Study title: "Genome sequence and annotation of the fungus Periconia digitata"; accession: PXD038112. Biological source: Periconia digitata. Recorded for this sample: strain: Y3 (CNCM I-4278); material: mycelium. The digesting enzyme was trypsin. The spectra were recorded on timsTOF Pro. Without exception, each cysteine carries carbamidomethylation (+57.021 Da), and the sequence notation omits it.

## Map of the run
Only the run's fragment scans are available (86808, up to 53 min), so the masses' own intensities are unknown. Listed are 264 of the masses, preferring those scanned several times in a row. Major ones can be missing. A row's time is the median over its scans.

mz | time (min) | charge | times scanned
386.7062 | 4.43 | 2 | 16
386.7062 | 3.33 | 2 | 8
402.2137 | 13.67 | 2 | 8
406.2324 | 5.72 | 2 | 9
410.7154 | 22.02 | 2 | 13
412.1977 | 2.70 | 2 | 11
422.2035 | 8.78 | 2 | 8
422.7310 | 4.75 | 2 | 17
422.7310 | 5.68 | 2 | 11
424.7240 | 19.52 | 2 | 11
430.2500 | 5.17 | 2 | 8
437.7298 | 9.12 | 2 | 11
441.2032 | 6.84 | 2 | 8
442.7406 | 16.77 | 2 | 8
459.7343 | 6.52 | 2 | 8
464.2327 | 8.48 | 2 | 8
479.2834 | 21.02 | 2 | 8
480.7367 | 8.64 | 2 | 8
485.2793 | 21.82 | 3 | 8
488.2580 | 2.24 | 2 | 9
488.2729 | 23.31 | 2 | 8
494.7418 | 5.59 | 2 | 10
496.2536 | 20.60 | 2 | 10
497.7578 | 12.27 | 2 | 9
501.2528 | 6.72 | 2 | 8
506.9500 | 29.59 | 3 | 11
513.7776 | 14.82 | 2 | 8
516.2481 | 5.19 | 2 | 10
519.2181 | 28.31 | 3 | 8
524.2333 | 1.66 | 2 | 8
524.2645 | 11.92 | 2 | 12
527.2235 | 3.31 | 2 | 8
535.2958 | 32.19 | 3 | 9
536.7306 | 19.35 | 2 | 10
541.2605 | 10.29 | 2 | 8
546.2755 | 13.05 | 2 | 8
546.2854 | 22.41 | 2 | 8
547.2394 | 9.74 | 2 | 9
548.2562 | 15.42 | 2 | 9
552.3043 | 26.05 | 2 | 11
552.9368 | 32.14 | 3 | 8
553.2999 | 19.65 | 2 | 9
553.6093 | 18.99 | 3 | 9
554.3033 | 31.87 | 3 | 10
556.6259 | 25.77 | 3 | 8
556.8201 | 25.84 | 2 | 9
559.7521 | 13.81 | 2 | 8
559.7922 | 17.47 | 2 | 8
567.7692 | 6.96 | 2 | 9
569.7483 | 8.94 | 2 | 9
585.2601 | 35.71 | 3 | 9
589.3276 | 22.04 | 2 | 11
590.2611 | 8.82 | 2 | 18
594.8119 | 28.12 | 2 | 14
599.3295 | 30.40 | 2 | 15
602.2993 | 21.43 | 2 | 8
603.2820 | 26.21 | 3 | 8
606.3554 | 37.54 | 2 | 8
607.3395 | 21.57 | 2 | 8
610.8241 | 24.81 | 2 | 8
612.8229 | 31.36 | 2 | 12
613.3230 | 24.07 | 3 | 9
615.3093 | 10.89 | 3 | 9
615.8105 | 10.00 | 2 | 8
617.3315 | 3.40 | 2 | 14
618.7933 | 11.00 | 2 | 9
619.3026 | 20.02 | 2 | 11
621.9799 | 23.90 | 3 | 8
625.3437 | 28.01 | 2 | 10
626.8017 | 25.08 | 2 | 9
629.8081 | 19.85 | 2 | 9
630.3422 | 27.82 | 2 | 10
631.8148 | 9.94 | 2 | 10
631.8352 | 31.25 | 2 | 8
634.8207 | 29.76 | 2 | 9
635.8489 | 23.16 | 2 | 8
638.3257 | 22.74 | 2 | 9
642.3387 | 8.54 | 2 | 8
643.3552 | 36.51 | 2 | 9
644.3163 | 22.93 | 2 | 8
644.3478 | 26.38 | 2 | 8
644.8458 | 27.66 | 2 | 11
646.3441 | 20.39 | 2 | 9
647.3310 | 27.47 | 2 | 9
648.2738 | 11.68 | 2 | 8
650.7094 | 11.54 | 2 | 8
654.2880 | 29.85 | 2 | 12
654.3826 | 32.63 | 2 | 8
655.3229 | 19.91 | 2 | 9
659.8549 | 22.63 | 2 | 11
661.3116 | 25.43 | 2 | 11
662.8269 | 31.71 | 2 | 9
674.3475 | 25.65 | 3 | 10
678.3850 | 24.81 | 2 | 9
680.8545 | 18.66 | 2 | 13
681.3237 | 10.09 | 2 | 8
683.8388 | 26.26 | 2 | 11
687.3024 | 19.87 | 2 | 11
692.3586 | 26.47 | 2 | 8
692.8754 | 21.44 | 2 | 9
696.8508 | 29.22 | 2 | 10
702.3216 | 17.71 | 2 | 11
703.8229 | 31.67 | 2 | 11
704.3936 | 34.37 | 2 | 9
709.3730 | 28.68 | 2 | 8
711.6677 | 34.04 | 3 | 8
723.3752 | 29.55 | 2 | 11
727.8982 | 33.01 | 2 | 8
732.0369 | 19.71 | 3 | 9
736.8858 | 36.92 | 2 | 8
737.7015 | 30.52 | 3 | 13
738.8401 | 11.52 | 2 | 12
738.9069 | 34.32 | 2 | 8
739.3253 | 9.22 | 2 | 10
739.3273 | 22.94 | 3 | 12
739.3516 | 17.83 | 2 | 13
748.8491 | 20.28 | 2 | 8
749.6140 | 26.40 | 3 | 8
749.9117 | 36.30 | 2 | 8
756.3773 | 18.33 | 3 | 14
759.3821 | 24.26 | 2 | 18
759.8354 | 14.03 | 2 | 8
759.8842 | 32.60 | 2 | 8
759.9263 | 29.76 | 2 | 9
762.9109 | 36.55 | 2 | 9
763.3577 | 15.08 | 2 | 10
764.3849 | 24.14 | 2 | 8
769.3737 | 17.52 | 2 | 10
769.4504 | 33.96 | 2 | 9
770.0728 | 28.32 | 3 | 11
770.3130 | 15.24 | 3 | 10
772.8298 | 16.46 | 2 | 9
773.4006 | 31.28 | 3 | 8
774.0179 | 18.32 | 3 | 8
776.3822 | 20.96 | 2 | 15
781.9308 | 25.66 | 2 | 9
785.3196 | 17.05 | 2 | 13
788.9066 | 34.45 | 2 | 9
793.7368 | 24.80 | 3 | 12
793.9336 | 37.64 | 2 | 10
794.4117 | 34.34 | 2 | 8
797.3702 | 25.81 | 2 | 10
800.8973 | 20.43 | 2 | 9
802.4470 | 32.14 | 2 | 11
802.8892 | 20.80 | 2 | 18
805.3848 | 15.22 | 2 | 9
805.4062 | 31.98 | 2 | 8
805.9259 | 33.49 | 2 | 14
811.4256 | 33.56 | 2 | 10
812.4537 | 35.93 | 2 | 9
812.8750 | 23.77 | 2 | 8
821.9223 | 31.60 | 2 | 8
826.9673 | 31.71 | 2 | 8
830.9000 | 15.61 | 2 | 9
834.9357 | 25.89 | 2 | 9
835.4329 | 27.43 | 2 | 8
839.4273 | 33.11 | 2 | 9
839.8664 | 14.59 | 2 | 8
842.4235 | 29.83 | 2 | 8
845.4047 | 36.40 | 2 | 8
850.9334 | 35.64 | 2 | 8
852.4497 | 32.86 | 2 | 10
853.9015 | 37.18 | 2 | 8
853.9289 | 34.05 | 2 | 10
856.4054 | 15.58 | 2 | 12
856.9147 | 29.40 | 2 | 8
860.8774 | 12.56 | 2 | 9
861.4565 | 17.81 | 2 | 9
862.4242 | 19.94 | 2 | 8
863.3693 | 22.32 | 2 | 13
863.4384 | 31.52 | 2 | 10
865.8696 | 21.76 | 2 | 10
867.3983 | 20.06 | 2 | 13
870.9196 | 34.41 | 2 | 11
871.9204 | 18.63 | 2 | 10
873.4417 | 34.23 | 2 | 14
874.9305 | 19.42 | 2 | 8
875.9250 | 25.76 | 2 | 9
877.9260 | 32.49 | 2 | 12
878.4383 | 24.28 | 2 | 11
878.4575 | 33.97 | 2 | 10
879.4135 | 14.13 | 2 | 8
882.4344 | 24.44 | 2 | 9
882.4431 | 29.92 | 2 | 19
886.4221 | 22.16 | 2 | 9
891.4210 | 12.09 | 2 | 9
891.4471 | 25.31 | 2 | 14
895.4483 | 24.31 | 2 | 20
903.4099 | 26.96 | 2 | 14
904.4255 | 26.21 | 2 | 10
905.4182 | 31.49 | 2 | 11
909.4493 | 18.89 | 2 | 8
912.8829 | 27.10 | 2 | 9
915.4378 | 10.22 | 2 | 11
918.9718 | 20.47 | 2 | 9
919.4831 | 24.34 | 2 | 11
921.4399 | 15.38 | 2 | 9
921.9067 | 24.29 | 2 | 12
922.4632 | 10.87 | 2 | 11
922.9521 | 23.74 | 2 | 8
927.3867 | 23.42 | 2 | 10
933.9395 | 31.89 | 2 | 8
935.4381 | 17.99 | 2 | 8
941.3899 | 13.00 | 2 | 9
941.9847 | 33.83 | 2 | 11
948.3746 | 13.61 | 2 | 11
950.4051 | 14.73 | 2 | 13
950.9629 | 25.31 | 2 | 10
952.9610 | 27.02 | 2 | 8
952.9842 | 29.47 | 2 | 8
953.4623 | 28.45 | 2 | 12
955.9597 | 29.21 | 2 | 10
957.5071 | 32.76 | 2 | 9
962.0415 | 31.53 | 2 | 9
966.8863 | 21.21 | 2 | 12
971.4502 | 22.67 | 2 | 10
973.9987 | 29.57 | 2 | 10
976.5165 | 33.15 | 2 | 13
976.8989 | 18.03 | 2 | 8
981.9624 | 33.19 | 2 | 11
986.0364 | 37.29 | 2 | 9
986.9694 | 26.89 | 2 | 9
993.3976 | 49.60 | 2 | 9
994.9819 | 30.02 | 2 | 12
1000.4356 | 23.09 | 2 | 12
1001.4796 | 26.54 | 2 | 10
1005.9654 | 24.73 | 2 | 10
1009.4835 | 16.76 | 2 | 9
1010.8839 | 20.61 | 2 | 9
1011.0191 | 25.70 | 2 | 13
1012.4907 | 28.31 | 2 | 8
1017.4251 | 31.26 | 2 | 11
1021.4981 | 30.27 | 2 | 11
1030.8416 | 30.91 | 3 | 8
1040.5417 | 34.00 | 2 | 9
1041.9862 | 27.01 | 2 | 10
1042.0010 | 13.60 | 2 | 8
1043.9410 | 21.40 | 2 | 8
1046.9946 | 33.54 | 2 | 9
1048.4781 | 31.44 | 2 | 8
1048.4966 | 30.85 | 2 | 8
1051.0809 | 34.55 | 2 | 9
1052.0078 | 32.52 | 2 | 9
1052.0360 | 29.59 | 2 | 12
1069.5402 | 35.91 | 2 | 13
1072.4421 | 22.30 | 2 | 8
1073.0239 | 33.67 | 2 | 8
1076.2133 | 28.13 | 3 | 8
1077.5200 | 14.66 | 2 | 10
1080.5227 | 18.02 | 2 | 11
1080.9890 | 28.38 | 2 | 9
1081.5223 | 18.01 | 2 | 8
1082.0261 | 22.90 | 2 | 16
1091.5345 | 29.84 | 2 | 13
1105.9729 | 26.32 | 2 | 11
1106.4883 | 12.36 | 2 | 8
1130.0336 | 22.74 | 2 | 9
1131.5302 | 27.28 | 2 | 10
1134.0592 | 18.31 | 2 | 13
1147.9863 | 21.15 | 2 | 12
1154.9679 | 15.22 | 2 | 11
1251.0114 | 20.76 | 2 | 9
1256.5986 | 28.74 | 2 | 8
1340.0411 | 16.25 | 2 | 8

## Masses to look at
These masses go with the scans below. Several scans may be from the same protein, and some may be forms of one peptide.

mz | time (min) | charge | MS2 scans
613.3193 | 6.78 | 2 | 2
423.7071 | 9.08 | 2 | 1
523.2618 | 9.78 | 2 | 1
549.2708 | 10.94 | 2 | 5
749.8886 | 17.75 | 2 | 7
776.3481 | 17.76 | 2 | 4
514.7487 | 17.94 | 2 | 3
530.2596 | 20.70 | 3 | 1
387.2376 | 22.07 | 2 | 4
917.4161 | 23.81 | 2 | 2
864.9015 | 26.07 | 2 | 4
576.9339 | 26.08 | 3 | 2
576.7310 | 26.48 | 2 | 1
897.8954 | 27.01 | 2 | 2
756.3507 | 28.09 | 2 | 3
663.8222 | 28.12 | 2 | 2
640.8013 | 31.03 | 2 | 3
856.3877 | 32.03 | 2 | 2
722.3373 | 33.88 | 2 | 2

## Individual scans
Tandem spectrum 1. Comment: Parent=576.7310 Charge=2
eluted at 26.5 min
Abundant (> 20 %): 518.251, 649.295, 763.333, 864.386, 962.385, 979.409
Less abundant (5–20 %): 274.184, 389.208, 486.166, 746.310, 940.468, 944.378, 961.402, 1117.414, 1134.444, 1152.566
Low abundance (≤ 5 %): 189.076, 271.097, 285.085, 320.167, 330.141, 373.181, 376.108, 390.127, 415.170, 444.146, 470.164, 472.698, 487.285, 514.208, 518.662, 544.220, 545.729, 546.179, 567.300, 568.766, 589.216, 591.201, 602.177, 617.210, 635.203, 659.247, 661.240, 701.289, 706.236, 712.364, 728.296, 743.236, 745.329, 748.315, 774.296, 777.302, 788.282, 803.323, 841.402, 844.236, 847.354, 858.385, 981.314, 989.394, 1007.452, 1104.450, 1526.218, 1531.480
Peptide: [Acetyl]-MDTNMEDVR (99%)
From: Serine/threonine-protein phosphatase (PDIGIT_LOCUS1888, A0A9W4XEF6)
Annotation:
979.409 y8+
763.333 y6+
649.295 y5+
864.386 y7+
962.385 y8-NH3+
518.251 y4+
961.402 y8-H2O+
746.310 y6-NH3+
274.184 y2+
389.208 y3+
486.166 b4-H2O+
847.354 y7-NH3+
390.127 b3+
745.329 y6-H2O+
617.210 b5-H2O+
635.203 b5+

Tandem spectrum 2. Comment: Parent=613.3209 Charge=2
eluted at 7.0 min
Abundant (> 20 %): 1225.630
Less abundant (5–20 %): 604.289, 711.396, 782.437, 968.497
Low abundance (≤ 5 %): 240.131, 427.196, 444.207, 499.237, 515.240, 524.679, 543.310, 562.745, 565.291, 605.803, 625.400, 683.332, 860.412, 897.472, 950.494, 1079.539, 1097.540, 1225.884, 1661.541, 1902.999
Peptide: KEADAPAPAVEK (99%)
From: Histone H1 (PDIGIT_LOCUS11573, A0A9W4UM08)
Annotation:
1225.630 parent+
711.396 y7+
968.497 y10+
782.437 y8+
683.332 b7+
515.240 b5+
1097.540 y11+
543.310 y5+
565.291 PAPAVE internal
897.472 y9+
950.494 b10+
1079.539 b11+
444.207 b4+
240.131 b2-H2O+

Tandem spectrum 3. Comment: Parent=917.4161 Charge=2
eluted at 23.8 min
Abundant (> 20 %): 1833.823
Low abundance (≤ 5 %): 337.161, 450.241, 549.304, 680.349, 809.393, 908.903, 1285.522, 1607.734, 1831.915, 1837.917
Peptide: AHQLVMEGYNWSQDR (90%)
From: Serine/threonine-protein phosphatase (PDIGIT_LOCUS1888, A0A9W4XEF6)
Annotation:
1833.823 parent+
1285.522 y10+
549.304 b5+
1607.734 y13-H2O+
809.393 b7+
680.349 b6+
908.903 parent-NH3++
450.241 b4+
337.161 b3+

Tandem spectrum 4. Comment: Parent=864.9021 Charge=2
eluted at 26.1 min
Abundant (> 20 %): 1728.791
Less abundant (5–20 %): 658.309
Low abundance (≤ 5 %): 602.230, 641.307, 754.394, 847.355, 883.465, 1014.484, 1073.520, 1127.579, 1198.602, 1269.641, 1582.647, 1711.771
Peptide: CGNQAAIMEIDEHLK (90%)
From: Serine/threonine-protein phosphatase (PDIGIT_LOCUS1888, A0A9W4XEF6)
Annotation:
1728.791 parent+
1198.602 y10+
1014.484 y8+
602.230 b6+
1269.641 y11+

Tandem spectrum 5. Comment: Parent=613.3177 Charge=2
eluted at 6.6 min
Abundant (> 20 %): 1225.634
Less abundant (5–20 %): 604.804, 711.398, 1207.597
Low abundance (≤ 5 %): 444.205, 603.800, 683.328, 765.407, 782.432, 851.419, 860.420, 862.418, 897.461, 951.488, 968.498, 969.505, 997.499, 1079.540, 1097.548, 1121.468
Same precursor as scan 2 and at about the same time. The peaks in common include that scan's b4+, b7+, y7+, y8+, y9+, y10+ and y11+.
Peptide: KEADAPAPAVEK (99%)
From: Histone H1 (PDIGIT_LOCUS11573, A0A9W4UM08)
Annotation:
1225.634 parent+
711.398 y7+
604.804 parent-NH3++
782.432 y8+
897.461 y9+
1097.548 y11+
683.328 b7+
851.419 b9+
444.205 b4+
968.498 y10+
765.407 y8-NH3+

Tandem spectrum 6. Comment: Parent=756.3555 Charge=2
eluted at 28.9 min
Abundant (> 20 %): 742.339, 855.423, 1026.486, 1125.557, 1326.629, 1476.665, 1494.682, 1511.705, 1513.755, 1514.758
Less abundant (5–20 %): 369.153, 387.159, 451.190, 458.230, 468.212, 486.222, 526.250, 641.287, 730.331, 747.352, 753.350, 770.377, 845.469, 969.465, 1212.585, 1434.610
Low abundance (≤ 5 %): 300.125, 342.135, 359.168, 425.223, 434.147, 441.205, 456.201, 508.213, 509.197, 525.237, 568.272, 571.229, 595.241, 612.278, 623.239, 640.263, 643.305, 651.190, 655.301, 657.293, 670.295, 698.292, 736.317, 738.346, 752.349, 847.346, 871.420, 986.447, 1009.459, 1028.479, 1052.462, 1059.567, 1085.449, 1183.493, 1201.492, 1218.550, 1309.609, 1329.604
Peptide: ANNSVGNITDTMFK (99%)
From: Histone H1 (PDIGIT_LOCUS11573, A0A9W4UM08)
Annotation:
1026.486 y9+
1511.705 parent+
742.339 y6+
1125.557 y10+
855.423 y7+
1326.629 y12+
969.465 y8+
1212.585 y11+
468.212 b5-H2O+
369.153 b4-H2O+
641.287 y5+
770.377 b8+
486.222 b5+
387.159 b4+
747.352 parent-H2O++
753.350 b8-NH3+
458.230 a5+
425.223 y3+
657.293 b7+
640.263 b7-NH3+
655.301 y12-NH3++
300.125 b3+
1009.459 y9-NH3+
986.447 b10+
871.420 b9+
1218.550 b12+
359.168 a4+
525.237 b6-H2O+
1309.609 y12-NH3+
1201.492 b12-NH3+

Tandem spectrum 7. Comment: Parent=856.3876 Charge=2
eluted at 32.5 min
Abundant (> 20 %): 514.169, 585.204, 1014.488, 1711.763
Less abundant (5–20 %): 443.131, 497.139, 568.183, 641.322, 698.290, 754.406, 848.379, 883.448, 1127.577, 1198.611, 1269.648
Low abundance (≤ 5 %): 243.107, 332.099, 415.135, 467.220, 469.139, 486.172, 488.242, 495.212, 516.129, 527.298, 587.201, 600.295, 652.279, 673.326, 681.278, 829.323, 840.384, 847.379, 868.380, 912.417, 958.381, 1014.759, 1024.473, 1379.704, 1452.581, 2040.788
Compared with scan 4, this peptide measures about 17.03 Da lighter. Shared peaks include scan 4's y8+, y10+ and y11+. Shifted by that mass: scan 4's b6+ to 585.204.
Peptide: CGNQ[Ammonia-loss]AAIMEIDEHLK (60%) or CGN[Ammonia-loss]QAAIMEIDEHLK (15%)
The fragments leave the site open.
From: Serine/threonine-protein phosphatase (PDIGIT_LOCUS1888, A0A9W4XEF6), if the peptide is right
Annotation for the first candidate:
1711.763 parent+
1014.488 y8+
585.204 b6+
514.169 b5+
1127.577 y9+
883.448 y7+
1198.611 y10+
698.290 b7+
443.131 b4+
1269.648 y11+
754.406 y6+
568.183 b6-NH3+
497.139 b5-NH3+
641.322 y5+
415.135 a4+
847.379 parent-H2O++
332.099 b3+
1452.581 b13+
486.172 a5+
829.323 b8+
958.381 b9+

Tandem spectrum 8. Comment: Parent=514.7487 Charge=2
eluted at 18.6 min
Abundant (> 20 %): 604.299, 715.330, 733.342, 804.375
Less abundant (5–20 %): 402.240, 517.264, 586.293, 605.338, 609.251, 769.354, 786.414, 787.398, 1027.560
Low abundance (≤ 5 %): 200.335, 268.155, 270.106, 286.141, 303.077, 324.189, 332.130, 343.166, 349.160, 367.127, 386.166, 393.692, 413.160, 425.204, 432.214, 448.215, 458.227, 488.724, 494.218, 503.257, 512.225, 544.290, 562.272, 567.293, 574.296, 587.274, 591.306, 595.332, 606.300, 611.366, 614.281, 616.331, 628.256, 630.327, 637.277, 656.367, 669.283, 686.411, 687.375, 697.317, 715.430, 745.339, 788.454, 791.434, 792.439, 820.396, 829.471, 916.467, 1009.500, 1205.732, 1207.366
Peptide: [Gln->pyro-Glu]-QLAESDVQR (99%)
From: Serine/threonine-protein phosphatase (PDIGIT_LOCUS1888, A0A9W4XEF6)
Annotation:
604.299 y5+
733.342 y6+
715.330 y6-H2O+
804.375 y7+
402.240 y3+
517.264 y4+
586.293 y5-H2O+
609.251 b6-H2O+
587.274 y5-NH3+
393.692 y7-H2O++
512.225 b5+
425.204 b4+
494.218 b5-H2O+

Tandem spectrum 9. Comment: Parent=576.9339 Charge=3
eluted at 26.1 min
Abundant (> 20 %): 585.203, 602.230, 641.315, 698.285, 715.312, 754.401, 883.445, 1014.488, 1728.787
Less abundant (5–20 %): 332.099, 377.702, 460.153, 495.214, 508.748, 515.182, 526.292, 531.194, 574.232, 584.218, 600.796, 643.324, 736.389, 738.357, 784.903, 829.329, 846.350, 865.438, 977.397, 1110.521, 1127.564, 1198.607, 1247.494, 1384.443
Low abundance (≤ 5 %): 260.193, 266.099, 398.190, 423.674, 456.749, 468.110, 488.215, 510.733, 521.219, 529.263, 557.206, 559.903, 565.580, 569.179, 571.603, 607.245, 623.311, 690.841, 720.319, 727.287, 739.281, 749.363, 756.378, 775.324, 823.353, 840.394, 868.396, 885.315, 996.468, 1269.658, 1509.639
Same neutral mass as scan 4, at another charge and at about the same time. The peaks in common include that scan's b6+, y8+, y10+ and y11+.
Peptide: CGNQAAIMEIDEHLK (99%)
From: Serine/threonine-protein phosphatase (PDIGIT_LOCUS1888, A0A9W4XEF6)
Annotation:
1014.488 y8+
883.445 y7+
602.230 b6+
715.312 b7+
1728.787 parent+
754.401 y6+
641.315 y5+
585.203 b6-NH3+
698.285 b7-NH3+
531.194 b5+
460.153 b4+
846.350 b8+
377.702 y6++
526.292 y4+
865.438 y7-H2O+
584.218 b6-H2O+
736.389 y6-H2O+
1110.521 y9-NH3+
495.214 IDEH internal
1198.607 y10+
829.329 b8-NH3+
332.099 b3+
574.232 a6+
1127.564 y9+
756.378 y13++
996.468 y8-H2O+
1269.658 y11+
260.193 y2+
690.841 y12-NH3++
623.311 y5-H2O+

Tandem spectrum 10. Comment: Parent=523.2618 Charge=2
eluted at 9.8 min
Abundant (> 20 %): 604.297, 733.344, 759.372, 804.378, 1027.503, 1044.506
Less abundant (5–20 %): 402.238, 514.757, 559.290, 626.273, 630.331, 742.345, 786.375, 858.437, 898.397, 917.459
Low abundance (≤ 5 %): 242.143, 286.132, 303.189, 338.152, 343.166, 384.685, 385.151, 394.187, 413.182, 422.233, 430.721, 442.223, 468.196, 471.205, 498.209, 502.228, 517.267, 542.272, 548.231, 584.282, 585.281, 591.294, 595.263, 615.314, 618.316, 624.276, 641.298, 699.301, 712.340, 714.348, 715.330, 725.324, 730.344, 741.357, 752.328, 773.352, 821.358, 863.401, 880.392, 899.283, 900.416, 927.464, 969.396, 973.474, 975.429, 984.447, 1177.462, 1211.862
Relative to scan 8, this peptide measures about 17.03 Da heavier. The peaks in common include that scan's y3+, y4+, y5+, y6+ and y7+. Moved by the same mass: scan 8's b4+ to 442.223.
Peptide: QLAESDVQR (99%)
From: Serine/threonine-protein phosphatase (PDIGIT_LOCUS1888, A0A9W4XEF6)
Annotation:
804.378 y7+
733.344 y6+
604.297 y5+
514.757 parent-NH3++
917.459 y8+
786.375 y7-H2O+
402.238 y3+
626.273 b6-H2O+
715.330 y6-H2O+
725.324 b7-H2O+
517.267 y4+
900.416 y8-NH3+
442.223 b4+
242.143 b2+
Probably mixed in: ADVEAHFQK (2+), giving y3+ 422.233, y4+ 559.290, y5+ 630.331, y6+ 759.372, y7+ 858.437, b8+ 898.397

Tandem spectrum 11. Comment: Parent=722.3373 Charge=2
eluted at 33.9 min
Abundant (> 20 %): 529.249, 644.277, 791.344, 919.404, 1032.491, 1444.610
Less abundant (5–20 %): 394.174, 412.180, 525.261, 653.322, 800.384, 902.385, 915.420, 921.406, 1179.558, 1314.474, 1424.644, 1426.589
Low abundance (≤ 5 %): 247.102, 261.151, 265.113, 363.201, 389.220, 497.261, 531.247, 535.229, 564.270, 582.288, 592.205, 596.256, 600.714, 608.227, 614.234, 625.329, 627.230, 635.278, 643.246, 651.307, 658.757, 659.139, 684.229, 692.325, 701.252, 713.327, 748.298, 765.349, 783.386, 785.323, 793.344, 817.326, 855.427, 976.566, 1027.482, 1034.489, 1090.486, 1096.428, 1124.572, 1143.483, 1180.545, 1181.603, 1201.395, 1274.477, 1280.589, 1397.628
Peptide: YTFLQFDPCPR (99%)
From: Serine/threonine-protein phosphatase (PDIGIT_LOCUS1888, A0A9W4XEF6)
Annotation:
791.344 y6+
919.404 y7+
529.249 y4+
1032.491 y8+
644.277 y5+
653.322 b5+
1179.558 y9+
525.261 b4+
394.174 b3-H2O+
800.384 b6+
412.180 b3+
902.385 y7-NH3+
915.420 b7+
265.113 b2+
625.329 a5+
247.102 b2-H2O+
713.327 parent-H2O++
783.386 b6-NH3+
1280.589 y10+

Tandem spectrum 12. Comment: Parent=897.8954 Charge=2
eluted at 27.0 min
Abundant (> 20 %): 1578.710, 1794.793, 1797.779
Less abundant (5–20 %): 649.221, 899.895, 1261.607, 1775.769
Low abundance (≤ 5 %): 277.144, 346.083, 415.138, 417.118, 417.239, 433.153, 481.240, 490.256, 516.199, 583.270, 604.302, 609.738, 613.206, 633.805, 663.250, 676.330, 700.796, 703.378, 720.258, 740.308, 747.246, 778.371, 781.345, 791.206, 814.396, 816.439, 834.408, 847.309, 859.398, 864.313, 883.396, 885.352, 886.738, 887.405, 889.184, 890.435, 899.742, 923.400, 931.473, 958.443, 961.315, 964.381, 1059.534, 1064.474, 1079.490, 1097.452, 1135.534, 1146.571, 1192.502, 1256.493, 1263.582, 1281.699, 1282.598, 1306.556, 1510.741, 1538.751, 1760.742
Peptide: TDTDTDSQDLVNDISR (99%)
From: Nuclear architecture-related protein 1 (PDIGIT_LOCUS510, A0A9W4U140)
Annotation:
1794.793 parent+
1578.710 y14+
649.221 b6+
1261.607 y11+
864.313 b8+
1059.534 y9+
931.473 y8+
604.302 y5+
816.439 y7+
433.153 b4+
703.378 y6+
1146.571 y10+
516.199 b5-H2O+
961.315 b9-H2O+
781.345 y14-NH3++
415.138 b4-H2O+
490.256 y4+

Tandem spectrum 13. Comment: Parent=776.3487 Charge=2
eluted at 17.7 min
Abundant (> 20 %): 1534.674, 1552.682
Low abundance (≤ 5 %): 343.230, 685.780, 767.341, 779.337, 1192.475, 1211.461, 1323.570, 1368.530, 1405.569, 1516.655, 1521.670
Peptide: EVLQEESNVQPVK with an iron(III) ion in place of three protons (+52.911 Da); the site is not settled (40%)
From: Serine/threonine-protein phosphatase (PDIGIT_LOCUS1888, A0A9W4XEF6), if the peptide is right
Annotation:
767.341 parent-H2O++
1405.569 b12+
1323.570 y11+
1192.475 y10-H2O+
343.230 y3+

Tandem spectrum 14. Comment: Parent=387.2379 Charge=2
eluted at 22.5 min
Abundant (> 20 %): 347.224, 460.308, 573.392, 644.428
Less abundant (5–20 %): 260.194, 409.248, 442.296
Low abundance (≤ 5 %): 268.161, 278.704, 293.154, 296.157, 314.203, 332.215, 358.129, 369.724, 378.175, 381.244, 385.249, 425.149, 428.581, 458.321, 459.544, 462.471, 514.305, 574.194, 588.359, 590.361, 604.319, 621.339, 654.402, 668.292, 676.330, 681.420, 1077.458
Peptide: EAILSLK (95%)
From: Histone H1 (PDIGIT_LOCUS11573, A0A9W4UM08)
Annotation:
460.308 y4+
573.392 y5+
347.224 y3+
644.428 y6+
442.296 y4-H2O+
260.194 y2+
314.203 y6-NH3++
296.157 b3-H2O+

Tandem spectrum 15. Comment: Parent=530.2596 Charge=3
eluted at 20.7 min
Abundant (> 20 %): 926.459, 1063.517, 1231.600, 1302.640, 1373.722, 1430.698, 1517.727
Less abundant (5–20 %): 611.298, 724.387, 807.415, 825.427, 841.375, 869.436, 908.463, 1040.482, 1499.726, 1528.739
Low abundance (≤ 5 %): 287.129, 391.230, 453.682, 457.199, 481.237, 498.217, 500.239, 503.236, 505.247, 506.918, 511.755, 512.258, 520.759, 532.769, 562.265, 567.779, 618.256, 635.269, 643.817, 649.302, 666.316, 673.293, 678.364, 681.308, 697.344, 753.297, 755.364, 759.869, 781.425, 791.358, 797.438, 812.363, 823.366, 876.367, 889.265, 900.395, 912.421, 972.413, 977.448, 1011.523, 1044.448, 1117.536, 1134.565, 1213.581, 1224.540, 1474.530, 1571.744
Peptide: ASGAAPAHGSYIDMIK (99%)
From: Histone H1 (PDIGIT_LOCUS11573, A0A9W4UM08)
Annotation:
1430.698 y14+
1231.600 y11+
1302.640 y12+
1517.727 y15+
926.459 y8+
1063.517 y9+
1499.726 y15-H2O+
869.436 y7+
1213.581 y11-H2O+
287.129 b4+
567.779 y10++
1117.536 y10-NH3+
391.230 y3+

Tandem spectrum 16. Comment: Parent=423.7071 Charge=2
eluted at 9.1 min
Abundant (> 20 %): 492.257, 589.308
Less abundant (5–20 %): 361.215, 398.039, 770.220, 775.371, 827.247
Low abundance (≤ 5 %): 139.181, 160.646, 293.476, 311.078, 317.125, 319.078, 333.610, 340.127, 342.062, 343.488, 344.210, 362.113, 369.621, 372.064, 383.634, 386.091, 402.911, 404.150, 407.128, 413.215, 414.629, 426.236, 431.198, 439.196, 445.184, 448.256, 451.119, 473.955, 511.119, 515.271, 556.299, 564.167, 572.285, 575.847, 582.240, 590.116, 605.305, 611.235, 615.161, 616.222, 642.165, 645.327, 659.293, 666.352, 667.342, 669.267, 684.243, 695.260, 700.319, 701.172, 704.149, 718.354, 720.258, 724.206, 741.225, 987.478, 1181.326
Peptide: AGEPMVSR (99%)
From: Serine/threonine-protein phosphatase (PDIGIT_LOCUS1888, A0A9W4XEF6)
Annotation:
589.308 y5+
492.257 y4+
361.215 y3+
775.371 y7+
572.285 y5-NH3+
718.354 y6+

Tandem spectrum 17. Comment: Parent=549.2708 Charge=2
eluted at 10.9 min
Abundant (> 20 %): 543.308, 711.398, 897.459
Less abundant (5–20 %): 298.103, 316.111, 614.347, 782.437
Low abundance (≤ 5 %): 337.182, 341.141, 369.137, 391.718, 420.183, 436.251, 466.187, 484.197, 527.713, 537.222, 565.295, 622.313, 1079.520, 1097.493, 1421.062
Relative to scan 5, the neutral mass is about 128.09 Da lighter. The peaks in common include that scan's y7+, y8+ and y9+. Shifted by that mass: that scan's b4+ to 316.111 (b3+ here).
Peptide: EADAPAPAVEK (99%)
From: Histone H1 (PDIGIT_LOCUS11573, A0A9W4UM08)
Annotation:
711.398 y7+
543.308 y5+
897.459 y9+
782.437 y8+
614.347 y6+
298.103 b3-H2O+
316.111 b3+
436.251 PAPAV internal
369.137 b4-H2O+
565.295 PAPAVE internal
466.187 b5-H2O+
537.222 b6-H2O+
484.197 b5+
337.182 APAP internal
391.718 y8++

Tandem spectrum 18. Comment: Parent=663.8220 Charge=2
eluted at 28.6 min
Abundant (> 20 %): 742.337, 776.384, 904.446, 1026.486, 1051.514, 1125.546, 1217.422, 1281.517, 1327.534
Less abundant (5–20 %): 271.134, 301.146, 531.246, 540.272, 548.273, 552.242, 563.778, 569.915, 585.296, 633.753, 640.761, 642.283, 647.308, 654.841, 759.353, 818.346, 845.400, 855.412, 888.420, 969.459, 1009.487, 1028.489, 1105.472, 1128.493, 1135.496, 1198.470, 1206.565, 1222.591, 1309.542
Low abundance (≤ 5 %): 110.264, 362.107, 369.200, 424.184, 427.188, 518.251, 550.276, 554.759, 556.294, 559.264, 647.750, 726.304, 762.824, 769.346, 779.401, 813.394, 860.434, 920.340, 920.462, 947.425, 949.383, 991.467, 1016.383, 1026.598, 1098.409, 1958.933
Against scan 6, this peptide measures about 185.07 Da lighter. Shared peaks include scan 6's y6+, y7+, y8+, y9+ and y10+. Shifted by that mass: that scan's b5+ to 301.146 (b3+ here), b8+ to 585.296 (b6+ here).
Peptide: NSVGNITDTMFK (60%)
From: Histone H1 (PDIGIT_LOCUS11573, A0A9W4UM08), if the peptide is right
Annotation:
1026.486 y9+
742.337 y6+
1125.546 y10+
855.412 y7+
585.296 b6+
969.459 y8+
301.146 b3+
554.759 y10-NH3++

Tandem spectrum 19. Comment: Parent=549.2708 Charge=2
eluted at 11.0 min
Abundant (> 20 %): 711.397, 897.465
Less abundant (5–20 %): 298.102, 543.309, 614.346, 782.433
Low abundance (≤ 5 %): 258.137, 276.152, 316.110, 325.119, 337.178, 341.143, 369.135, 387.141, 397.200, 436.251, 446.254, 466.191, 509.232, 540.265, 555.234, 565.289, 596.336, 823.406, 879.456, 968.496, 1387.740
Same precursor as scan 17 and at about the same time. The peaks in common include scan 17's b3+, y5+, y6+, y7+, y8+ and y9+.
Peptide: EADAPAPAVEK (99%)
From: Histone H1 (PDIGIT_LOCUS11573, A0A9W4UM08)
Annotation:
711.397 y7+
897.465 y9+
543.309 y5+
782.433 y8+
614.346 y6+
298.102 b3-H2O+
316.110 b3+
466.191 b5-H2O+
565.289 PAPAVE internal
436.251 PAPAV internal
446.254 y4+
369.135 b4-H2O+
387.141 b4+
968.496 y10+
540.265 parent-H2O++
276.152 y2+
555.234 b6+
596.336 y6-H2O+
879.456 y9-H2O+

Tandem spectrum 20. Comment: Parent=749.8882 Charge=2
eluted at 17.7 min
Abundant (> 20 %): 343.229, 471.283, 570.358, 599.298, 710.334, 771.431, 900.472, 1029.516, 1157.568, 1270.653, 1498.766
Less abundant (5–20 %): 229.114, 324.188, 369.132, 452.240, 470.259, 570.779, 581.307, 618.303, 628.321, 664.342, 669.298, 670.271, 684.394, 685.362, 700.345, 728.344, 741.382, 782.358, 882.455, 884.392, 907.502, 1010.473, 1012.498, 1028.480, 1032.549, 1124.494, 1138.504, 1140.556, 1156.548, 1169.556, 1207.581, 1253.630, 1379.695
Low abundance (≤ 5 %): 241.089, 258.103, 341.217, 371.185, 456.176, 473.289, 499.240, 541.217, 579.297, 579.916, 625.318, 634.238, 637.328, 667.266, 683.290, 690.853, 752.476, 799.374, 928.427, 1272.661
Peptide: EVLQEESNVQPVK (99%)
From: Serine/threonine-protein phosphatase (PDIGIT_LOCUS1888, A0A9W4XEF6)
Annotation:
1029.516 y9+
1270.653 y11+
1498.766 parent+
900.472 y8+
771.431 y7+
343.229 y3+
1157.568 y10+
599.298 b5+
570.358 y5+
471.283 y4+
710.334 b6-H2O+
741.382 parent-NH3++
1253.630 y11-NH3+
684.394 y6+
1140.556 y10-NH3+
1010.473 b9-H2O+
324.188 b3-H2O+
1012.498 y9-NH3+
1156.548 b10+
882.455 y8-H2O+
452.240 b4-H2O+
1028.480 b9+
470.259 b4+
728.344 b6+
229.114 b2+
700.345 a6+
685.362 y12++
570.779 y10-NH3++
341.217 VLQ internal
579.297 y10++

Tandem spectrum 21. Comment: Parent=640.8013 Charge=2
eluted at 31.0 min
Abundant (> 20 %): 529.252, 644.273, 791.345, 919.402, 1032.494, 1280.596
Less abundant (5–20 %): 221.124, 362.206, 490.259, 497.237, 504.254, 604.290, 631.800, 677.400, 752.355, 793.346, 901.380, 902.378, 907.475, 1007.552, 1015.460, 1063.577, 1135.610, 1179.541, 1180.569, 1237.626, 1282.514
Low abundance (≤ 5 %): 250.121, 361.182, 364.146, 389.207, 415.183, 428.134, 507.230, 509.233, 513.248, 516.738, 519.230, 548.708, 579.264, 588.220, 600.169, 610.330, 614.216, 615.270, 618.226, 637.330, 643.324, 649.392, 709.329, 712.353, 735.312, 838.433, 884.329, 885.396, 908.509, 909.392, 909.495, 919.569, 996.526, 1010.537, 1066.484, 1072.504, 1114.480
Against scan 11, this peptide measures about 163.07 Da lighter. Recurring here: that scan's y4+, y5+, y6+, y7+, y8+ and y9+. Shifted by that mass: that scan's b5+ to 490.259 (b4+ here), b7+ to 752.355 (b6+ here).
Peptide: TFLQFDPCPR (99%)
From: Serine/threonine-protein phosphatase (PDIGIT_LOCUS1888, A0A9W4XEF6)
Annotation:
791.345 y6+
919.402 y7+
529.252 y4+
1280.596 parent+
1032.494 y8+
644.273 y5+
902.378 y7-NH3+
490.259 b4+
221.124 a2+
1015.460 y8-NH3+
901.380 y7-H2O+
752.355 b6+
1179.541 y9+
362.206 b3+
631.800 parent-H2O++
637.330 b5+
516.738 y8++

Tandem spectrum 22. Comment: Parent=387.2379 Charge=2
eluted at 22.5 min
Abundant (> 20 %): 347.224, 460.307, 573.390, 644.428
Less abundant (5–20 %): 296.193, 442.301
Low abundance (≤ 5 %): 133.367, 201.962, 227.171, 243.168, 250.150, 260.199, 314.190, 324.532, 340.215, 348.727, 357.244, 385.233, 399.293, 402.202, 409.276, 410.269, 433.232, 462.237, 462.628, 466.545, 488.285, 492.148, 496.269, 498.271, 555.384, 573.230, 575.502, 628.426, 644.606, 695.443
Same precursor as scan 14 and at about the same time. Shared peaks include that scan's y3+, y4+, y5+ and y6+.
Peptide: EAILSLK (95%)
From: Histone H1 (PDIGIT_LOCUS11573, A0A9W4UM08)
Annotation:
460.307 y4+
573.390 y5+
644.428 y6+
347.224 y3+
442.301 y4-H2O+
227.171 IL internal
496.269 b5-H2O+
555.384 y5-H2O+
243.168 y2-NH3+

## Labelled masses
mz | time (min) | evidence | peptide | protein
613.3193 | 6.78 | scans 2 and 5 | KEADAPAPAVEK | Histone H1 (A0A9W4UM08)
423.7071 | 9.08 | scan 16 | AGEPMVSR | Serine/threonine-protein phosphatase (A0A9W4XEF6)
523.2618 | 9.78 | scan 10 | QLAESDVQR | Serine/threonine-protein phosphatase (A0A9W4XEF6)
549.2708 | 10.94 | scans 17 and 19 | EADAPAPAVEK | Histone H1 (A0A9W4UM08)
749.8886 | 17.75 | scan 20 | EVLQEESNVQPVK | Serine/threonine-protein phosphatase (A0A9W4XEF6)
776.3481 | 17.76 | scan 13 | EVLQEESNVQPVK and an iron(III) ion in place of three protons (+52.911 Da), position not fixed by the fragments (only a guess) | Serine/threonine-protein phosphatase (A0A9W4XEF6), if the peptide is right
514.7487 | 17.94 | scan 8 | [Gln->pyro-Glu]-QLAESDVQR | Serine/threonine-protein phosphatase (A0A9W4XEF6)
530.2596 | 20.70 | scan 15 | ASGAAPAHGSYIDMIK | Histone H1 (A0A9W4UM08)
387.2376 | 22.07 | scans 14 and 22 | EAILSLK | Histone H1 (A0A9W4UM08)
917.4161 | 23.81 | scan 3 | AHQLVMEGYNWSQDR | Serine/threonine-protein phosphatase (A0A9W4XEF6)
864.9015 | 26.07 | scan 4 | CGNQAAIMEIDEHLK | Serine/threonine-protein phosphatase (A0A9W4XEF6)
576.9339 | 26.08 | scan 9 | CGNQAAIMEIDEHLK | Serine/threonine-protein phosphatase (A0A9W4XEF6)
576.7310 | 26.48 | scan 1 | [Acetyl]-MDTNMEDVR | Serine/threonine-protein phosphatase (A0A9W4XEF6)
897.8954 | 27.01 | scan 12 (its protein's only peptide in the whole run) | TDTDTDSQDLVNDISR | Nuclear architecture-related protein 1 (A0A9W4U140) (rests on one peptide)
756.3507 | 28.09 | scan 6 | ANNSVGNITDTMFK | Histone H1 (A0A9W4UM08)
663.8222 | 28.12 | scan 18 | NSVGNITDTMFK (uncertain) | Histone H1 (A0A9W4UM08), if the peptide is right
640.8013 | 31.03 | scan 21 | TFLQFDPCPR | Serine/threonine-protein phosphatase (A0A9W4XEF6)
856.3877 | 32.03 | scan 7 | CGNQ[Ammonia-loss]AAIMEIDEHLK (uncertain) | Serine/threonine-protein phosphatase (A0A9W4XEF6), if the peptide is right
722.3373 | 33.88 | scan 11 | YTFLQFDPCPR | Serine/threonine-protein phosphatase (A0A9W4XEF6)

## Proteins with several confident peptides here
- Scans 1, 3, 4, 8, 9, 10, 11, 16, 20 and 21: 8 peptides of Serine/threonine-protein phosphatase (PDIGIT_LOCUS1888, A0A9W4XEF6). These scans cover residues 1-9, 41-49, 56-68, 259-273 and 288-321 of its 328 residues. Scans 7 and 13 may belong here too.
- Scans 2, 5, 6, 14, 15, 17, 19 and 22: 5 peptides of Histone H1 (PDIGIT_LOCUS11573, A0A9W4UM08). These scans cover residues 15-37, 53-66 and 174-185 of its 233 residues. Scan 18 may belong here too.